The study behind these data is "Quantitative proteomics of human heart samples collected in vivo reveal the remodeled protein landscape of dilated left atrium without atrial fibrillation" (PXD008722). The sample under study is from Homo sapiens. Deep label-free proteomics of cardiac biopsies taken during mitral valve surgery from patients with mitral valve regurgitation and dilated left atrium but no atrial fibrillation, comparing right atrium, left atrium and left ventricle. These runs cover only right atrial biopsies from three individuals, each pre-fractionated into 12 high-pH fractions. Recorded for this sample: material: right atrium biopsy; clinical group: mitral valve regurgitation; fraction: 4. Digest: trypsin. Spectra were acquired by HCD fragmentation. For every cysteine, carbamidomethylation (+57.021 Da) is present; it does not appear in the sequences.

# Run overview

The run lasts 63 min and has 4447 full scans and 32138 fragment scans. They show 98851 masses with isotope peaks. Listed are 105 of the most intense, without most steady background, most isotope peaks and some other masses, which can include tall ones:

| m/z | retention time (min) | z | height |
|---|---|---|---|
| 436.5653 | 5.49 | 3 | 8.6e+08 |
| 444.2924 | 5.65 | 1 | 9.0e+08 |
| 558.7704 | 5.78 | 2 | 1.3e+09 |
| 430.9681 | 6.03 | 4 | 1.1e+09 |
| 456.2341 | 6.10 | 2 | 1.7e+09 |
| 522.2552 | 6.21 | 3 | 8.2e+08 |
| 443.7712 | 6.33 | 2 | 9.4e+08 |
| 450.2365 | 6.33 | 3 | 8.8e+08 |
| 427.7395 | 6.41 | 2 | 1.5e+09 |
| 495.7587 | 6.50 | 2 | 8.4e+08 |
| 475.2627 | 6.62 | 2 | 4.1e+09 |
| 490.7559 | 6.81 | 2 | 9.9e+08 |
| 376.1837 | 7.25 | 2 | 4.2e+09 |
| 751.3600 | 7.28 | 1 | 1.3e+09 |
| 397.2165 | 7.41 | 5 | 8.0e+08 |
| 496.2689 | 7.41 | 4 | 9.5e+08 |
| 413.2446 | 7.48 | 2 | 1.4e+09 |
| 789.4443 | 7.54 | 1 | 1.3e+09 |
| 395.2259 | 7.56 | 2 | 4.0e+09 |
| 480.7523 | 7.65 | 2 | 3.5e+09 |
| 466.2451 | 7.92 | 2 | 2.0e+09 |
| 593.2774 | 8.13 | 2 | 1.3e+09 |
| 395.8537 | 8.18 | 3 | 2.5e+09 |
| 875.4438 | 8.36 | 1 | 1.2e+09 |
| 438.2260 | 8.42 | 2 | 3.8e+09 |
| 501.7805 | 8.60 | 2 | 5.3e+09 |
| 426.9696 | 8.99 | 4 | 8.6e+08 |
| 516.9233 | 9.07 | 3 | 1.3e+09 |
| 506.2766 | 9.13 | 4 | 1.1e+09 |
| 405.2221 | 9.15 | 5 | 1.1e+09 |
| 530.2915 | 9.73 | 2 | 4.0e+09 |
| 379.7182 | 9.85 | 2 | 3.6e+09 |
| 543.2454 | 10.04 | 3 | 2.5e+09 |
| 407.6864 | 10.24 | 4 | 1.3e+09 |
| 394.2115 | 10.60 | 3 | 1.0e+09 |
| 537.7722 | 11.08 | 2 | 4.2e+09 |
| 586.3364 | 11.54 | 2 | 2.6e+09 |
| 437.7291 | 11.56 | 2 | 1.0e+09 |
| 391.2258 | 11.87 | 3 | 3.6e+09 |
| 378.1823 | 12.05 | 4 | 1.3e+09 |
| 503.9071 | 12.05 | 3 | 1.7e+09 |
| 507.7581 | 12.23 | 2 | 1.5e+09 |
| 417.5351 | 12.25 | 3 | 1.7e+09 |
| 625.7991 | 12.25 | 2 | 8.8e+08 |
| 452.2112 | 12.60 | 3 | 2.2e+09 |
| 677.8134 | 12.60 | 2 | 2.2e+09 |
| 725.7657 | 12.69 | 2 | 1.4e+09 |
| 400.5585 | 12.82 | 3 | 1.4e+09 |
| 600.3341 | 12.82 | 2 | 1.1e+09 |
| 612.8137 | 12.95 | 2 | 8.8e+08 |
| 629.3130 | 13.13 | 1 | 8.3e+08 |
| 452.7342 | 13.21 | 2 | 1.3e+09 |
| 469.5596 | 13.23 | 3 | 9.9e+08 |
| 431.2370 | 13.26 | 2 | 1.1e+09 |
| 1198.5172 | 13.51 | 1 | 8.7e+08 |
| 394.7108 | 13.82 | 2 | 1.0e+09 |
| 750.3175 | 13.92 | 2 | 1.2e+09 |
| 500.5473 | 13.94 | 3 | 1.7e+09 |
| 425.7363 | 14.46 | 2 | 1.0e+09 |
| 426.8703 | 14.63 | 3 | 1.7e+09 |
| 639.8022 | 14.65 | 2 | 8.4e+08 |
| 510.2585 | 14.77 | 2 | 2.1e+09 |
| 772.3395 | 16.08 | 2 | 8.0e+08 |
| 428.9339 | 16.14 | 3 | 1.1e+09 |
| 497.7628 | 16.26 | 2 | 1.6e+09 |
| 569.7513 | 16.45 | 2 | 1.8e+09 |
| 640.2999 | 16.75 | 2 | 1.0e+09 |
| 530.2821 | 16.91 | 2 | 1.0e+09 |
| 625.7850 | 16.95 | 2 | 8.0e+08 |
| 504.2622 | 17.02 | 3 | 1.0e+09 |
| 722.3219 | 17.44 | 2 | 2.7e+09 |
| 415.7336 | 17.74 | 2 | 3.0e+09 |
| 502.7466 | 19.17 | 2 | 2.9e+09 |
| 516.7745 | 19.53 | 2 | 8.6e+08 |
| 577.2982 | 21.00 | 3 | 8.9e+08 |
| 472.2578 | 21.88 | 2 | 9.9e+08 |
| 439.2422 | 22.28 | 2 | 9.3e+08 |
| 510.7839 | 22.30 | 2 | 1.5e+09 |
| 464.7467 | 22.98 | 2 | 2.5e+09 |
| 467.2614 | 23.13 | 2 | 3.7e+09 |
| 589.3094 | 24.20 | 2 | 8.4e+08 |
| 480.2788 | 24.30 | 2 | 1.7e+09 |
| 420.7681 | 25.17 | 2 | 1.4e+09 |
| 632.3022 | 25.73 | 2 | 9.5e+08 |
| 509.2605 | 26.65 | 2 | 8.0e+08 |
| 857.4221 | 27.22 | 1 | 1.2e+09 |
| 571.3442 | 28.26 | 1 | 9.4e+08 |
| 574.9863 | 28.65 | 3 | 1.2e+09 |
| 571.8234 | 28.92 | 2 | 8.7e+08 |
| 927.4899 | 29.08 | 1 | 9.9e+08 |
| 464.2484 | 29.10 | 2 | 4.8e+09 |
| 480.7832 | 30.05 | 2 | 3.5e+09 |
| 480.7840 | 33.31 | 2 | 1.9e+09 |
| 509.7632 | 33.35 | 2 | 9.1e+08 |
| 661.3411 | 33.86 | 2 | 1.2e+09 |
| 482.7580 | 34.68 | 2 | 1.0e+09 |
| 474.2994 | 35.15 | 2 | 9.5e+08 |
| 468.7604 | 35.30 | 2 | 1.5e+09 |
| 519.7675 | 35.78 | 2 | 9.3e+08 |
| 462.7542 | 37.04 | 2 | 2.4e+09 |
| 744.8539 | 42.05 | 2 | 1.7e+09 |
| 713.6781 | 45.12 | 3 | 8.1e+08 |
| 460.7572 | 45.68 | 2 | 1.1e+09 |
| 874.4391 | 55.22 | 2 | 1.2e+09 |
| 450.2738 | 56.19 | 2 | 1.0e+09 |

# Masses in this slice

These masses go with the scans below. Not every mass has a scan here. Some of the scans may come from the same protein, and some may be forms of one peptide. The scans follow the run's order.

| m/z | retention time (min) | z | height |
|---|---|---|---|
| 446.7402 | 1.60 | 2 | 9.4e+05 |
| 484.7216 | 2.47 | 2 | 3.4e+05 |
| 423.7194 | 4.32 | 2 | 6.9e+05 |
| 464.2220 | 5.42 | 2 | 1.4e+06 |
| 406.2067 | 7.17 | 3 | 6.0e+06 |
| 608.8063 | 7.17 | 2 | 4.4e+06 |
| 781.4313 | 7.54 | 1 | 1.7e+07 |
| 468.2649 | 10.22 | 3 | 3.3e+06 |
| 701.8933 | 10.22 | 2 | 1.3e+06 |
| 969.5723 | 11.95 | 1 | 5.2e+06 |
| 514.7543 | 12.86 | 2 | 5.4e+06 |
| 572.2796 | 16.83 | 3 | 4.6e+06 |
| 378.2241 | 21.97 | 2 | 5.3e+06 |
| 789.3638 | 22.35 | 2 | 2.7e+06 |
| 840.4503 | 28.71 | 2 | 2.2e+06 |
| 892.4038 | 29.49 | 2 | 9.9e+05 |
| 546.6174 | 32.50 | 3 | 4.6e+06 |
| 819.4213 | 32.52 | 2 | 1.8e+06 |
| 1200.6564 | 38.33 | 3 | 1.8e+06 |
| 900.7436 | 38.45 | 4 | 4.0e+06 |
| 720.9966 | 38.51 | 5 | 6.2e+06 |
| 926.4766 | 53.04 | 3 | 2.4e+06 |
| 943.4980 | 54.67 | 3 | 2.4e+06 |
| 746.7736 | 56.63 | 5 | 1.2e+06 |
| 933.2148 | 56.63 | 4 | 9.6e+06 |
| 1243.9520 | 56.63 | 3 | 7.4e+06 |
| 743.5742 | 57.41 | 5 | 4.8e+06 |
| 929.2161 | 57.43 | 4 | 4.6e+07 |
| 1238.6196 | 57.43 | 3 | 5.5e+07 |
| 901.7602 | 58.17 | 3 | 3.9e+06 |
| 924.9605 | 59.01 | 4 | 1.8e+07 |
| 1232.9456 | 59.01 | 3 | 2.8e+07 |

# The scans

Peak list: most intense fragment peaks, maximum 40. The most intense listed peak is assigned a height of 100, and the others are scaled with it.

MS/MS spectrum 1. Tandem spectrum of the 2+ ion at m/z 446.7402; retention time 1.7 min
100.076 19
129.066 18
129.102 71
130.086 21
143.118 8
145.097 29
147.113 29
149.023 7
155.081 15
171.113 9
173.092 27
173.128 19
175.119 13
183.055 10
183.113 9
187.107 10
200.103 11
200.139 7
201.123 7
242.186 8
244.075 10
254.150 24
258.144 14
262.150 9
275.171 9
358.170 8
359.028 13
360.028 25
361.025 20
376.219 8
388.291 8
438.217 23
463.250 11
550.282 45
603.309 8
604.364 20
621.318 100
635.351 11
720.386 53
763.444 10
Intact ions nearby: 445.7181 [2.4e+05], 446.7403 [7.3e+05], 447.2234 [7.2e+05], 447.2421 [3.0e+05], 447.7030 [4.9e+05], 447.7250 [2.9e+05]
Suggested sequence: ATVASSTQK
Est. probability: 99%
Labelled peaks:
y1-H2O+	129.102
y1-NH3+	130.086
int(VA-CO)	143.118
a2+	145.097
y1+	147.113
b2-H2O+	155.081
int(VA)	171.113
b2+	173.092
int(TV-CO)	173.128
int(TV-H2O)	183.113
int(TV)	201.123
b3-H2O+	254.150
y2-NH3+	258.144
y2+	275.171
y3+	376.219
y4+	463.250
y5+	550.282
y6-H2O+	603.309
y6+	621.318
y7+	720.386

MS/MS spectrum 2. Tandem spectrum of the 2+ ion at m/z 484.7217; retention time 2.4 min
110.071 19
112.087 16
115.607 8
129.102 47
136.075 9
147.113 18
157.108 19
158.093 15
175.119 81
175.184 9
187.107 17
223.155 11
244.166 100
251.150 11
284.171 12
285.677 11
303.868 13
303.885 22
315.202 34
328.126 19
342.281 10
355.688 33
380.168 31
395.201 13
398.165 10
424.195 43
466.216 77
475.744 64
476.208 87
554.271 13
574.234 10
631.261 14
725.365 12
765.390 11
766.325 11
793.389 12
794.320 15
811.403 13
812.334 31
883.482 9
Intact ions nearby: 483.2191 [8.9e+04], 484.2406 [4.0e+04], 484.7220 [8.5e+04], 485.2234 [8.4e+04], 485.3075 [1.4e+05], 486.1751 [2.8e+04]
Suggested sequence: RQCEGYR
Est. probability: 90%
Labelled peaks:
immonium R-NH3	112.087
immonium Y	136.075
y1-H2O+	157.108
y1-NH3+	158.093
y1+	175.119
y3+	395.201
y6-NH3++	398.165
precursor-NH3++	476.208
b4+	574.234
b5+	631.261
a6+	766.325
b6+	794.320
y6+	812.334

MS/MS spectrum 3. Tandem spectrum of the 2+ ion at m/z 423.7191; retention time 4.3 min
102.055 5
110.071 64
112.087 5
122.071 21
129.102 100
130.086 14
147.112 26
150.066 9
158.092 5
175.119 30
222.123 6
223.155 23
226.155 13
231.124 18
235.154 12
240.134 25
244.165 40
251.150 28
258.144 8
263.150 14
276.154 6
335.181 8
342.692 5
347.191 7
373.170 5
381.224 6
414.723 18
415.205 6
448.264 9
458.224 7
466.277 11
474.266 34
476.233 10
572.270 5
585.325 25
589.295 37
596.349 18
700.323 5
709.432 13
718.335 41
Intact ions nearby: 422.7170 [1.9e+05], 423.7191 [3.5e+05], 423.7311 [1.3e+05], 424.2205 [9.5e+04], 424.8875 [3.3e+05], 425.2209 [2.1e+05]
Suggested sequence: KEEANQK
Est. probability: 90%
Labelled peaks:
immonium E	102.055
y1-H2O+	129.102
y1-NH3+	130.086
y1+	147.112
b2-H2O+	240.134
b2+	258.144
precursor-NH3++	415.205
b4+	458.224
b5+	572.270
y5+	589.295
b6+	700.323
y6+	718.335

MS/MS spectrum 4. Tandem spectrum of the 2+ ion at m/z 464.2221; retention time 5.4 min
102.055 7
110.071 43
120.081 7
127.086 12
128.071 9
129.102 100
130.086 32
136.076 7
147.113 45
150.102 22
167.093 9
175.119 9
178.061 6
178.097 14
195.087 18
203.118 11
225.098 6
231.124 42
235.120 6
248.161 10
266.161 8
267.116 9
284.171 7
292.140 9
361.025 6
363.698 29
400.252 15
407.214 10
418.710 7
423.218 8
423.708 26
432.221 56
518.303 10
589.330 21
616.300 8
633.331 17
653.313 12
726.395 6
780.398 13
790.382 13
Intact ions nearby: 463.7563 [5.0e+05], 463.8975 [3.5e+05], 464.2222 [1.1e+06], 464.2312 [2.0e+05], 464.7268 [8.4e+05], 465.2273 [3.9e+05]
Suggested sequence: M[Oxidation]FDRNTK
Est. probability: 99%
Labelled peaks:
immonium F	120.081
y1-H2O+	129.102
y1-NH3+	130.086
y1+	147.113
y2+	248.161
a2+	267.116
precursor-CH4SO++	432.221
y4+	518.303
y5-NH3+	616.300
y5+	633.331
y6+	780.398

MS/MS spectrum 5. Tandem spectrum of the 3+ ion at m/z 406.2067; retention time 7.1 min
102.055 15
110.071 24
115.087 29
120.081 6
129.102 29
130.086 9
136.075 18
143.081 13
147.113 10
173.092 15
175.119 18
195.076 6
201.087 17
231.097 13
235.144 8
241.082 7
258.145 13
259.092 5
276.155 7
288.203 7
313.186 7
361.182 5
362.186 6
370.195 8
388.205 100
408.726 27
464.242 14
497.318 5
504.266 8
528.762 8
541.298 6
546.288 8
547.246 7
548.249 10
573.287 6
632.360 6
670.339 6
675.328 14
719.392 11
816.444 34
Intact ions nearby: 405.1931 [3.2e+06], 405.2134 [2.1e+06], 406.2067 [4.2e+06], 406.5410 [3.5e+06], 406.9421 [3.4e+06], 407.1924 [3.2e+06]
Suggested sequence: AAEEPSKVEEK
Est. probability: 99%
Labelled peaks:
immonium E	102.055
a2+	115.087
y1-H2O+	129.102
y1-NH3+	130.086
b2+	143.081
y1+	147.113
y2-H2O+	258.145
y2+	276.155
int(PSK)	313.186
y7++	408.726
y8-H2O++	464.242
y4+	504.266
y9-H2O++	528.762
int(PSKVE)	541.298
y10++	573.287
y5+	632.360
int(PSKVEE)	670.339
y6+	719.392
y7+	816.444

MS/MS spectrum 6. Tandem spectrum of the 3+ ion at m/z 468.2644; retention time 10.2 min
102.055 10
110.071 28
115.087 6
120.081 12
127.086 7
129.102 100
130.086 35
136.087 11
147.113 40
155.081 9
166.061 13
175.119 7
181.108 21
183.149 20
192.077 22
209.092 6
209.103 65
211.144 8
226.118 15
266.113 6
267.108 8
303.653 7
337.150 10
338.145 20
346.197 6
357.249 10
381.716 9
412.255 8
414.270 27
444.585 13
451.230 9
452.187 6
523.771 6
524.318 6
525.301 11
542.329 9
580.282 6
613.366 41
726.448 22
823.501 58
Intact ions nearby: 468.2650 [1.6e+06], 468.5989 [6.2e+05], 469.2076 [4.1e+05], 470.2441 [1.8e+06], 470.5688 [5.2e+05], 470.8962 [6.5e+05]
Suggested sequence: AHENKPLAQGPLK
Est. probability: 99%
Labelled peaks:
immonium E	102.055
immonium H	110.071
int(GP-CO)	127.086
y1-H2O+	129.102
y1-NH3+	130.086
y1+	147.113
int(GP)	155.081
a2+	181.108
int(PL-CO)	183.149
b2+	209.103
int(PL)	211.144
int(HE)	267.108
b3+	338.145
y3+	357.249
y8++	412.255
y4+	414.270
y12+++	444.585
b4+	452.187
b10++	523.771
y5-NH3+	525.301
y5+	542.329
b5+	580.282
y6+	613.366
y7+	726.448
y8+	823.501

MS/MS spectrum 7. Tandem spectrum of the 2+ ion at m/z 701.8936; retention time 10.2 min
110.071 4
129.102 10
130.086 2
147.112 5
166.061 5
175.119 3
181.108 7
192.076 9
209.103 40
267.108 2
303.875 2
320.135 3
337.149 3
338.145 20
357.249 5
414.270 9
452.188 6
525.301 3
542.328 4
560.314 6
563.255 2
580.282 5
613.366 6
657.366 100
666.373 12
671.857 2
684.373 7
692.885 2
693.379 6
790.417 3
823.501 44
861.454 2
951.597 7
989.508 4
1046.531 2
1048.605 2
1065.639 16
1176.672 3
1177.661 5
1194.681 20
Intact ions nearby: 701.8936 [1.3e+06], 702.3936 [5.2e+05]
The same neutral mass as scan 6, at another charge and at about the same time. The peaks in common include scan 6's b4+, b5+, y1+, y3+, y4+, y5+, y6+ and y8+.
Suggested sequence: AHENKPLAQGPLK
Est. probability: 99%
Labelled peaks:
immonium H	110.071
y1-H2O+	129.102
y1-NH3+	130.086
y1+	147.112
a2+	181.108
b2+	209.103
int(HE)	267.108
b3-H2O+	320.135
b3+	338.145
y3+	357.249
y4+	414.270
b4+	452.188
y5-NH3+	525.301
y5+	542.328
b5-NH3+	563.255
b5+	580.282
y6+	613.366
y12-H2O++	657.366
y12++	666.373
precursor-H2O++	692.885
precursor-NH3++	693.379
b7+	790.417
y8+	823.501
b8+	861.454
y9+	951.597
b9+	989.508
b10+	1046.531
y10-NH3+	1048.605
y10+	1065.639
y11-H2O+	1176.672
y11-NH3+	1177.661
y11+	1194.681

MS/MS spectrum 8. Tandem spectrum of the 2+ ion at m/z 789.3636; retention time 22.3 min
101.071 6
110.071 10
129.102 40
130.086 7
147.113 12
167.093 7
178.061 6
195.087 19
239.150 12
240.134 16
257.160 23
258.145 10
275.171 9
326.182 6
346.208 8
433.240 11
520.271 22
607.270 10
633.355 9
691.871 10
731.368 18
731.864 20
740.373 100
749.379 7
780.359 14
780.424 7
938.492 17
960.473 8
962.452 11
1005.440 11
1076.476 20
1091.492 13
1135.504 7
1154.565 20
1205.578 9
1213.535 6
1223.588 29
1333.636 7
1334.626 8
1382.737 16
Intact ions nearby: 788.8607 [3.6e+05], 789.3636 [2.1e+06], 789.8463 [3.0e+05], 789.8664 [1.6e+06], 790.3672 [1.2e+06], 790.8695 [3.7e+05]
Suggested sequence: KQS[Phospho]SEGTFLSSAQK
Est. probability: 98%
Labelled peaks:
immonium Q	101.071
y1-H2O+	129.102
y1-NH3+	130.086
y1+	147.113
b2-H2O+	239.150
b2-NH3+	240.134
b2+	257.160
y2-NH3+	258.145
y2+	275.171
b3-H3PO4+	326.182
y3+	346.208
y4+	433.240
y5+	520.271
y6+	633.355
precursor-H3PO4++	740.373
precursor-H2O++	780.359
y7+	780.424
y9+	938.492
b9-H3PO4+	960.473
y11+	1154.565
b12-H3PO4+	1205.578
y12-H3PO4+	1223.588
b13-H3PO4+	1333.636

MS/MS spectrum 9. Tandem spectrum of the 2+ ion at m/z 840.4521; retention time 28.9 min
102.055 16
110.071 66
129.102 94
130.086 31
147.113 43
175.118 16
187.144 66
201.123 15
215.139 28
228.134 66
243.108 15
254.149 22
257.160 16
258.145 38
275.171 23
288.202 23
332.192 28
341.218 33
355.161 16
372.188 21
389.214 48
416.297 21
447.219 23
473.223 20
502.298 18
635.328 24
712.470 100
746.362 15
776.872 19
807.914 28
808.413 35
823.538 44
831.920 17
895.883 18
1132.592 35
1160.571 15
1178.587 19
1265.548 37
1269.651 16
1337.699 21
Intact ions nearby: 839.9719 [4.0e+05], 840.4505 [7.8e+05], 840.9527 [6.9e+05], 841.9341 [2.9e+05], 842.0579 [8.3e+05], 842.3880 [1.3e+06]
Suggested sequence: ATVASSTQKFQDLGVK
Est. probability: 60%
Other candidates: none of these (40%)
Labelled peaks:
y1-H2O+	129.102
y1-NH3+	130.086
y1+	147.113
b3-H2O+	254.149
b8+	746.362
y12+	1337.699

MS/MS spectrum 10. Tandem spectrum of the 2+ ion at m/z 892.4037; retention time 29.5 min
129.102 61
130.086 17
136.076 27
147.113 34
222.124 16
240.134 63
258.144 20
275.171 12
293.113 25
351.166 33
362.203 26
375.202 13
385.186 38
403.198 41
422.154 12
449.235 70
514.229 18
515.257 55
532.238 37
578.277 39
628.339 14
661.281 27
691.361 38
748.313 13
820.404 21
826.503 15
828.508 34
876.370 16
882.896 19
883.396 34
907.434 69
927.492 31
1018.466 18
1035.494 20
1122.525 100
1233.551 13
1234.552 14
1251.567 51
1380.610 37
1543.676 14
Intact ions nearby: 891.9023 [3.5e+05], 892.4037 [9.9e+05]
Suggested sequence: none found

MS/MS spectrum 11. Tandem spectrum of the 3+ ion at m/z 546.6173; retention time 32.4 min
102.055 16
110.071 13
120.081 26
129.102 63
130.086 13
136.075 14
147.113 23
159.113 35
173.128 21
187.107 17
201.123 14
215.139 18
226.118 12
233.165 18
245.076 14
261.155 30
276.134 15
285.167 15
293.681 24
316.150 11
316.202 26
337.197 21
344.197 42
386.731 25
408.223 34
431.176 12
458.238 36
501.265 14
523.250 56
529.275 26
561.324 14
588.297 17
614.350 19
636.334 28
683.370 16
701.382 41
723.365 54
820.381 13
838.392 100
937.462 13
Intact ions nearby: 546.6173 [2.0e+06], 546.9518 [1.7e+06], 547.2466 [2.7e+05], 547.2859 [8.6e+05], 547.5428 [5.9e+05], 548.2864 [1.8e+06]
Suggested sequence: KKDEISVDSLDFNK
Est. probability: 99%
Labelled peaks:
immonium E	102.055
immonium F	120.081
b2++	129.102
y1-NH3+	130.086
y1+	147.113
int(SV-CO)	159.113
int(IS-CO)	173.128
int(SV)	187.107
int(IS)	201.123
int(DE)	245.076
y2+	261.155
int(DSL)	316.150
y3+	408.223
int(DSLD)	431.176
b8++	458.238
b4+	501.265
y4+	523.250
b5+	614.350
y5+	636.334
b6-H2O+	683.370
b6+	701.382
y6+	723.365
y7-H2O+	820.381
y7+	838.392
y8+	937.462

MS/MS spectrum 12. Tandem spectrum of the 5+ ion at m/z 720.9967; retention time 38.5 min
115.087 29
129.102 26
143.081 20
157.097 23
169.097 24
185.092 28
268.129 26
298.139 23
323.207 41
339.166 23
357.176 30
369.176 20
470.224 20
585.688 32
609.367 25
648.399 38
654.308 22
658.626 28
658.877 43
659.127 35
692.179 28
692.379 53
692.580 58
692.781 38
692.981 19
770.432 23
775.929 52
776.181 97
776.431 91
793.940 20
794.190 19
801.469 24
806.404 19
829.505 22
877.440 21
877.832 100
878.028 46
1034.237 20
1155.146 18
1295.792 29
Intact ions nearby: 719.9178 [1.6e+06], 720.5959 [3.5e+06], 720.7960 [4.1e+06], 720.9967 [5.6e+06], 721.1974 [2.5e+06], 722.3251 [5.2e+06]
Suggested sequence: AAPSTAPAEATPPKPGEAEAPPKHPGVLKVEAILEK as its M+2 isotope
Est. probability: 90%
Labelled peaks:
a2+	115.087
y1-H2O+	129.102
b2+	143.081
int(PAE)	298.139
int(PPK)	323.207
int(APST)	357.176
int(APAE)	369.176
int(PAEAT)	470.224
y16+++	585.688
y17+++	609.367
y12++	648.399
y34^5	692.179
y34^5 iso1	692.379
y34^5 iso2	692.580
y34^5 iso3	692.781
y22+++	770.432
y7+	801.469
y15++	829.505
y25+++	877.832
y16++	878.028
y30+++	1034.237
y22++	1155.146
y12+	1295.792

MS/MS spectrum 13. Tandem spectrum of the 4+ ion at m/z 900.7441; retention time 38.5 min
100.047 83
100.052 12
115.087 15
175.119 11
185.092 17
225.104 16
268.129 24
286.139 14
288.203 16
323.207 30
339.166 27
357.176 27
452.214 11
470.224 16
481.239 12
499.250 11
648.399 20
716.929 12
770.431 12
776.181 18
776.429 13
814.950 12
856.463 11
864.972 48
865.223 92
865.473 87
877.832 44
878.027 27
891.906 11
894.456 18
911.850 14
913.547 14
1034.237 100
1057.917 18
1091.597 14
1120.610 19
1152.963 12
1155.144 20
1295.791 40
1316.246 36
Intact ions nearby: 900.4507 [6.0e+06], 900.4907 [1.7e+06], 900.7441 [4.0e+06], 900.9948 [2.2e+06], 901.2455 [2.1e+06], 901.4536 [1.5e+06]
Suggested sequence: AAPSTAPAEATPPKPGEAEAPPKHPGVLKVEAILEK as its M+1 isotope
Est. probability: 90%
Labelled peaks:
a2+	115.087
int(PS)	185.092
int(PST-H2O)	268.129
int(PST)	286.139
int(PPK)	323.207
int(APST)	357.176
int(PAEAT)	470.224
b6-H2O+	481.239
b6+	499.250
y12++	648.399
y13++	716.929
y22+++	770.431
y34++++	864.972
y34++++ iso1	865.223
y34++++ iso2	865.473
y25+++	877.832
y16++	878.027
y17++	913.547
y30+++	1034.237
y31+++	1057.917
y32+++	1091.597
y33+++	1120.610
y34+++	1152.963
y22++	1155.144
y12+	1295.791
y25++	1316.246

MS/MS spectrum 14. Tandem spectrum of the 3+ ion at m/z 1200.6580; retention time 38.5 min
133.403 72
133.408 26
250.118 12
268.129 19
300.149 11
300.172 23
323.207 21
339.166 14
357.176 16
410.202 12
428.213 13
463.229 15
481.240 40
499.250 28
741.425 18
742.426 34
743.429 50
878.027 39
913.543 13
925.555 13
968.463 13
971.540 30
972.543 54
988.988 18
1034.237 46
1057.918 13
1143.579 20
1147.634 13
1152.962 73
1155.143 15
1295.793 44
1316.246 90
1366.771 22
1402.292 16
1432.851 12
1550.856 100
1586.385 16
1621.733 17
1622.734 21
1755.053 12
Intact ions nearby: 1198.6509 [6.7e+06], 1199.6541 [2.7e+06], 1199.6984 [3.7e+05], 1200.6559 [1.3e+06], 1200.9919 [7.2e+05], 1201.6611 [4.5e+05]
Suggested sequence: AAPSTAPAEATPPKPGEAEAPPKHPGVLKVEAILEK as its M+1 isotope
Est. probability: 90%
Labelled peaks:
int(PPK)	323.207
int(APST)	357.176
b5-H2O+	410.202
b5+	428.213
b6-H2O+	481.240
b6+	499.250
y16++	878.027
y17++	913.543
b11+	968.463
b24-H2O++	1143.579
y34+++	1152.962
y22++	1155.143
y12+	1295.793
y25++	1316.246
y26++	1366.771
y27++	1402.292
y13+	1432.851
y30++	1550.856
y31++	1586.385
y16+	1755.053

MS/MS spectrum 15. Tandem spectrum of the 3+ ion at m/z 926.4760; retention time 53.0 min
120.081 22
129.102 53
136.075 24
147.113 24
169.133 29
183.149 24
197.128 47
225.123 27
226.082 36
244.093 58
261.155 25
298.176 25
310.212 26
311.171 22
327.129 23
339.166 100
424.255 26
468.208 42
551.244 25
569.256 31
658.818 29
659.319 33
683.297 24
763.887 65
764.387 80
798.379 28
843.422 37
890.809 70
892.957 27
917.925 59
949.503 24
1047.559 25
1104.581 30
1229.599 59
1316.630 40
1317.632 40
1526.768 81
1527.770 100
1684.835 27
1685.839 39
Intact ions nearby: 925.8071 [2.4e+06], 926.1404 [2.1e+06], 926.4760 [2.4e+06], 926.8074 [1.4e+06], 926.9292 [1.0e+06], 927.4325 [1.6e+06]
Suggested sequence: none found

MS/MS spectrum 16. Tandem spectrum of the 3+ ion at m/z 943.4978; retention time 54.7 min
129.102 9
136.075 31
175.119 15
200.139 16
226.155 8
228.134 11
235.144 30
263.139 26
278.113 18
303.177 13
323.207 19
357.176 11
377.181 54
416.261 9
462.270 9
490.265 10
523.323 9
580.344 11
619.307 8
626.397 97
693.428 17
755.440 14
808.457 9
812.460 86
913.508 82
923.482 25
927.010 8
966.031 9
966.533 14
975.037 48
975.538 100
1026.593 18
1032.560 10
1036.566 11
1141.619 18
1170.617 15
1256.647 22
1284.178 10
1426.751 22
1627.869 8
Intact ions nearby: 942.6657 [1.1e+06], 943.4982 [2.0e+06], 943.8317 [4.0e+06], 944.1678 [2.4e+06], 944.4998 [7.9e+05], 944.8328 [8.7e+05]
Suggested sequence: VYNIEFNPPKTVGIDDLTGEPLIQR
Est. probability: 99%
Labelled peaks:
immonium Y	136.075
y1+	175.119
int(NI-CO)	200.139
int(PK)	226.155
int(NI)	228.134
a2+	235.144
b2+	263.139
int(YN)	278.113
y2+	303.177
int(PPK)	323.207
int(NIE)	357.176
b3+	377.181
y3+	416.261
a4+	462.270
b4+	490.265
int(PPKTV)	523.323
int(PPKTVG)	580.344
b5+	619.307
y5+	626.397
y6+	755.440
y7+	812.460
y8+	913.508
y18-H2O++	966.031
y18-NH3++	966.533
y18++	975.037
y18++ iso1	975.538
y9+	1026.593
y10+	1141.619
y11+	1256.647
y13+	1426.751

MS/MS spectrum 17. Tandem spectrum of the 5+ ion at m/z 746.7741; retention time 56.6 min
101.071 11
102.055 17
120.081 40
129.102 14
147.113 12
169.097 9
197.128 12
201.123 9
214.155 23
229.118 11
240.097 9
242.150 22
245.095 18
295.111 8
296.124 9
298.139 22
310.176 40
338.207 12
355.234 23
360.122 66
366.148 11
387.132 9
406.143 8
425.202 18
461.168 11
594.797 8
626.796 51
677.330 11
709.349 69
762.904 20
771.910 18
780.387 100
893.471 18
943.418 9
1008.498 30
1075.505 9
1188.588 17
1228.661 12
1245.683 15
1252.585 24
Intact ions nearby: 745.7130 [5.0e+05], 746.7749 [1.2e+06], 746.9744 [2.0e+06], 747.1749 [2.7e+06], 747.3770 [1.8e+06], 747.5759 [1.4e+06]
Suggested sequence: QLLLTQADKFSPAEVEQM[Oxidation]FALTPM[Oxidation]DLAGNIDYK
Est. probability: 90%
Labelled peaks:
a1+	101.071
immonium E	102.055
immonium F	120.081
y1-H2O+	129.102
y1+	147.113
int(PA)	169.097
int(EV-CO)	201.123
a2+	214.155
int(EV)	229.118
b2+	242.150
int(PM[Oxidation])	245.095
int(M[Oxidation]F)	295.111
int(PAE)	298.139
y2+	310.176
b3-NH3+	338.207
b3+	355.234
int(PM[Oxidation]D)	360.122
int(M[Oxidation]FA)	366.148
y3+	425.202
int(TPM[Oxidation]D)	461.168
y11-CH4SO++	594.797
y11++	626.796
y6+	709.349
b14-H2O++	762.904
b14++	771.910
y7+	780.387
y8+	893.471
y9+	1008.498
y11-CH4SO+	1188.588
b11-NH3+	1228.661
b11+	1245.683
y11+	1252.585

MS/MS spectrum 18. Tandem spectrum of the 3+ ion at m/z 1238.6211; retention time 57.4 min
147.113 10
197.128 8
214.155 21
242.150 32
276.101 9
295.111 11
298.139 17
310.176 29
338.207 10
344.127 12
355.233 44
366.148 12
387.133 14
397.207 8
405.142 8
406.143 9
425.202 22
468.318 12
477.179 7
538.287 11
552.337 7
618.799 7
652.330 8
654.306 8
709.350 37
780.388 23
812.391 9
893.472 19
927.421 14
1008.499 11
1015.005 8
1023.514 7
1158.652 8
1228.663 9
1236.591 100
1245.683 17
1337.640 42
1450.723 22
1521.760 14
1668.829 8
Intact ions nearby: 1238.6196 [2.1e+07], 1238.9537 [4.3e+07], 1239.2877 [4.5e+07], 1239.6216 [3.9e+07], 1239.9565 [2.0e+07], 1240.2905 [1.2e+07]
Relative to scan 17, this peptide measures about 15.99 Da lighter. Shared peaks include that scan's b11+, y1+, y2+, y3+, y6+, y7+, y8+ and y9+. Moved by the same mass, divided by the ion's charge: scan 17's y11+ to 1236.591, y11++ to 618.799.
Suggested sequence: QLLLTQADKFSPAEVEQM[Oxidation]FALTPMDLAGNIDYK
Est. probability: 99%
Labelled peaks:
y1+	147.113
a2+	214.155
b2+	242.150
int(QM[Oxidation])	276.101
int(M[Oxidation]F)	295.111
int(PAE)	298.139
y2+	310.176
b3-NH3+	338.207
int(PMD)	344.127
b3+	355.233
int(M[Oxidation]FA)	366.148
int(EQM[Oxidation]-H2O)	387.133
int(PAEV)	397.207
int(EQM[Oxidation])	405.142
y3+	425.202
b4+	468.318
y4+	538.287
b5-NH3+	552.337
y11++	618.799
y5+	652.330
int(PAEVEQ)	654.306
y6+	709.350
y7+	780.388
y8+	893.472
y9+	1008.499
b18-NH3++	1015.005
b18++	1023.514
b10+	1158.652
b11-NH3+	1228.663
y11+	1236.591
b11+	1245.683
y12+	1337.640
y13+	1450.723
y14+	1521.760
y15+	1668.829

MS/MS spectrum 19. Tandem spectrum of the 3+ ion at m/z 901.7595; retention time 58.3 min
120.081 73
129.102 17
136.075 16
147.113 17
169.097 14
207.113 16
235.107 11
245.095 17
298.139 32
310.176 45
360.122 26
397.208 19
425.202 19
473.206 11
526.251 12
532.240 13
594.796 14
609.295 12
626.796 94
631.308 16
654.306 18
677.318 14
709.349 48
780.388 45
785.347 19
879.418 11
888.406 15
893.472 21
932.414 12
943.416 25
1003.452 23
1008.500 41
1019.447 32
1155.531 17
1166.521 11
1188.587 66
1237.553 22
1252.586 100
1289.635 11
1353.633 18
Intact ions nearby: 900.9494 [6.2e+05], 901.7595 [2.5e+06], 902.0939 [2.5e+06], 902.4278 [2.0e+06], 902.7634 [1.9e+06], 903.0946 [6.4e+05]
Against scan 18, the neutral mass is about 1010.58 Da lighter. Shared peaks include that scan's y1+, y2+, y3+, y6+, y7+, y8+ and y9+.
Suggested sequence: FSPAEVEQMFALTPM[Oxidation]DLAGNIDYK
Est. probability: 99%
Labelled peaks:
immonium F	120.081
y1-H2O+	129.102
immonium Y	136.075
y1+	147.113
int(PA)	169.097
a2+	207.113
b2+	235.107
int(PM[Oxidation])	245.095
int(PAE)	298.139
y2+	310.176
int(PM[Oxidation]D)	360.122
int(PAEV)	397.208
y3+	425.202
int(PM[Oxidation]DL)	473.206
int(PAEVE)	526.251
b5+	532.240
y11-CH4SO++	594.796
y11++	626.796
b6+	631.308
int(PAEVEQ)	654.306
y12++	677.318
y6+	709.349
y7+	780.388
b8+	888.406
y8+	893.472
y9+	1008.500
b9+	1019.447
y10+	1155.531
b10+	1166.521
y11-CH4SO+	1188.587
b11+	1237.553
y11+	1252.586
y12-CH4SO+	1289.635
y12+	1353.633

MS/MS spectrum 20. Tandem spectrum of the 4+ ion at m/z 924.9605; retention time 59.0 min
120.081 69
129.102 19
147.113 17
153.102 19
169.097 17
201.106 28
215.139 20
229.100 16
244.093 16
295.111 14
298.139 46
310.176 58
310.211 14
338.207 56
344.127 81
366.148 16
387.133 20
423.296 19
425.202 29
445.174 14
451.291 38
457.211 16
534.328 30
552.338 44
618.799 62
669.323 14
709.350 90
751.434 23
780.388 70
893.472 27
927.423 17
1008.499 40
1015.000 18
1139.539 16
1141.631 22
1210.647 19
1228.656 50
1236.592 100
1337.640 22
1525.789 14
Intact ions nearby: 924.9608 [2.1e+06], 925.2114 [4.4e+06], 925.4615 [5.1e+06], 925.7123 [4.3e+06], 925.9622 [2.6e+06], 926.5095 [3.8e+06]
Against scan 18, the neutral mass is about 17.03 Da lighter. Recurring here: that scan's y3+, y6+, y7+, y8+, y9+, y11+, y11++ and y12+. Moved by the same mass, divided by the ion's charge: scan 18's b3+ to 338.207, b4+ to 451.291, b10+ to 1141.631, b11+ to 1228.656, b18++ to 1015.000.
Suggested sequence: [Gln->pyro-Glu]-QLLLTQADKFSPAEVEQM[Oxidation]FALTPMDLAGNIDYK
Est. probability: 99%
Labelled peaks:
immonium F	120.081
y1-H2O+	129.102
y1+	147.113
int(PA)	169.097
int(PM-CO)	201.106
int(LT)	215.139
int(PM)	229.100
int(M[Oxidation]F)	295.111
int(PAE)	298.139
y2+	310.176
a3+	310.211
b3+	338.207
int(PMD)	344.127
int(M[Oxidation]FA)	366.148
a4+	423.296
y3+	425.202
int(TPMD)	445.174
b4+	451.291
int(PMDL)	457.211
b5-H2O+	534.328
b5+	552.338
y11++	618.799
y12++	669.323
y6+	709.350
b7+	751.434
y7+	780.388
y8+	893.472
y9+	1008.499
b18++	1015.000
y10+	1139.539
b10+	1141.631
b11-H2O+	1210.647
b11+	1228.656
y11+	1236.592
y12+	1337.640
b14+	1525.789

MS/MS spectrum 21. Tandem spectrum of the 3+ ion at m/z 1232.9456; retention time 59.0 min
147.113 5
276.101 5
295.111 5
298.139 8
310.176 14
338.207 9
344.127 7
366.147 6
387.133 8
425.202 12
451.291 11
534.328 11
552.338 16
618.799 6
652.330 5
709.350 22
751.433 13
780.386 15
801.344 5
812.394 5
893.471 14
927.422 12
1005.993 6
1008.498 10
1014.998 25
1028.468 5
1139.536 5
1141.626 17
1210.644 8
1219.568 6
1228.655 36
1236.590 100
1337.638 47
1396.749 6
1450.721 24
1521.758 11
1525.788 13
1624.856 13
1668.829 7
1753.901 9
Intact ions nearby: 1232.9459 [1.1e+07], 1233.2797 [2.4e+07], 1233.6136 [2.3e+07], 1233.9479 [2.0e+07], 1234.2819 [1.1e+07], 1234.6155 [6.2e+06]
Same neutral mass as scan 20, in a different charge state and at about the same time. Shared peaks include that scan's y6+, y7+, y8+, y9+, y10+, y11+, y11++ and y12+.
Suggested sequence: [Gln->pyro-Glu]-QLLLTQADKFSPAEVEQM[Oxidation]FALTPMDLAGNIDYK
Est. probability: 99%
Labelled peaks:
y1+	147.113
int(QM[Oxidation])	276.101
int(M[Oxidation]F)	295.111
int(PAE)	298.139
y2+	310.176
b3+	338.207
int(PMD)	344.127
int(M[Oxidation]FA)	366.147
y3+	425.202
b4+	451.291
b5-H2O+	534.328
b5+	552.338
y11++	618.799
y5+	652.330
y6+	709.350
b7+	751.433
y7+	780.386
y8+	893.471
b18-H2O++	1005.993
y9+	1008.498
b18++	1014.998
y18-NH3++	1028.468
y10+	1139.536
b10+	1141.626
b11-H2O+	1210.644
y11-NH3+	1219.568
b11+	1228.655
y11+	1236.590
y12+	1337.638
b13+	1396.749
y13+	1450.721
y14+	1521.758
b14+	1525.788
b15+	1624.856
y15+	1668.829
b16+	1753.901

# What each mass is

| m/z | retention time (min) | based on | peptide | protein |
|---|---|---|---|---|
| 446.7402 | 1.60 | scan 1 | ATVASSTQK | SEPTIN9 |
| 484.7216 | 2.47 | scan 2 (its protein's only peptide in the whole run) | RQCEGYR | MICALL1 (rests on one peptide) |
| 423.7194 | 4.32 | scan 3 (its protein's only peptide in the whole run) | KEEANQK | DHX57 (rests on one peptide) |
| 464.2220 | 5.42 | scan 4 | M[Oxidation]FDRNTK | PPP2R2A (or a close relative) |
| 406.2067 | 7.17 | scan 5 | AAEEPSKVEEK | MARCKS |
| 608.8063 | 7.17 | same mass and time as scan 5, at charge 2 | AAEEPSKVEEK | MARCKS |
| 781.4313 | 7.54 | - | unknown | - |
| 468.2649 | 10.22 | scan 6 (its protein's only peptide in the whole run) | AHENKPLAQGPLK | NT5C1A (rests on one peptide) |
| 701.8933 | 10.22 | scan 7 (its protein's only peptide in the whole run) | AHENKPLAQGPLK | NT5C1A (rests on one peptide) |
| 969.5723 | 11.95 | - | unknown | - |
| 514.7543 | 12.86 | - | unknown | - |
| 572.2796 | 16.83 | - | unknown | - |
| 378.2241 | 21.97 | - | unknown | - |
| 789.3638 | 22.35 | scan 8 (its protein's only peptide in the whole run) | KQS[Phospho]SEGTFLSSAQK | TOM1L2 (rests on one peptide) |
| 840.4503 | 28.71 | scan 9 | ATVASSTQKFQDLGVK (uncertain) | SEPTIN9, if the peptide is right |
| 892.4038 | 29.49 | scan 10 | unknown | - |
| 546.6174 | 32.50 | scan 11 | KKDEISVDSLDFNK | PPP2R2A |
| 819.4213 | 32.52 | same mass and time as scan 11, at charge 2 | KKDEISVDSLDFNK | PPP2R2A |
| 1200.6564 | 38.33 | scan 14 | AAPSTAPAEATPPKPGEAEAPPKHPGVLKVEAILEK as its M+1 isotope | BAG3 |
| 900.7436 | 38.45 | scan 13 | AAPSTAPAEATPPKPGEAEAPPKHPGVLKVEAILEK as its M+1 isotope | BAG3 |
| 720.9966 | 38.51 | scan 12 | AAPSTAPAEATPPKPGEAEAPPKHPGVLKVEAILEK as its M+2 isotope | BAG3 |
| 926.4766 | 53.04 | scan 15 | unknown | - |
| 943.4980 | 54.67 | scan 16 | VYNIEFNPPKTVGIDDLTGEPLIQR | AK3 |
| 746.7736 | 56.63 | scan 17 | QLLLTQADKFSPAEVEQM[Oxidation]FALTPM[Oxidation]DLAGNIDYK | MYL7 |
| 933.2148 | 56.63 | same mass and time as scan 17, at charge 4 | QLLLTQADKFSPAEVEQM[Oxidation]FALTPM[Oxidation]DLAGNIDYK | MYL7 |
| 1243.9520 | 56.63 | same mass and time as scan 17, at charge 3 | QLLLTQADKFSPAEVEQM[Oxidation]FALTPM[Oxidation]DLAGNIDYK | MYL7 |
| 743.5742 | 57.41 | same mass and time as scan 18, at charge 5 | QLLLTQADKFSPAEVEQM[Oxidation]FALTPMDLAGNIDYK | MYL7 |
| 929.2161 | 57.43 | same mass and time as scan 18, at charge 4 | QLLLTQADKFSPAEVEQM[Oxidation]FALTPMDLAGNIDYK | MYL7 |
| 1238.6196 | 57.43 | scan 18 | QLLLTQADKFSPAEVEQM[Oxidation]FALTPMDLAGNIDYK | MYL7 |
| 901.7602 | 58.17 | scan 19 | FSPAEVEQMFALTPM[Oxidation]DLAGNIDYK | MYL7 |
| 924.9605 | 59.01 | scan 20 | [Gln->pyro-Glu]-QLLLTQADKFSPAEVEQM[Oxidation]FALTPMDLAGNIDYK | MYL7 |
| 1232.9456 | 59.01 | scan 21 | [Gln->pyro-Glu]-QLLLTQADKFSPAEVEQM[Oxidation]FALTPMDLAGNIDYK | MYL7 |

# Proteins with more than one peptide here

- Scans 4 and 11: 2 peptides of Serine/threonine-protein phosphatase 2A 55 kDa regulatory subunit B alpha isoform (PPP2R2A, P63151). These scans cover residues 368-374 and 404-417 of its 447 residues. 1 of the peptides could also come from a close relative.
- Scans 17, 18, 19, 20 and 21: 2 peptides of Myosin regulatory light chain 2, atrial isoform (MYL7, Q01449). These scans cover residues 129-161 of its 175 residues.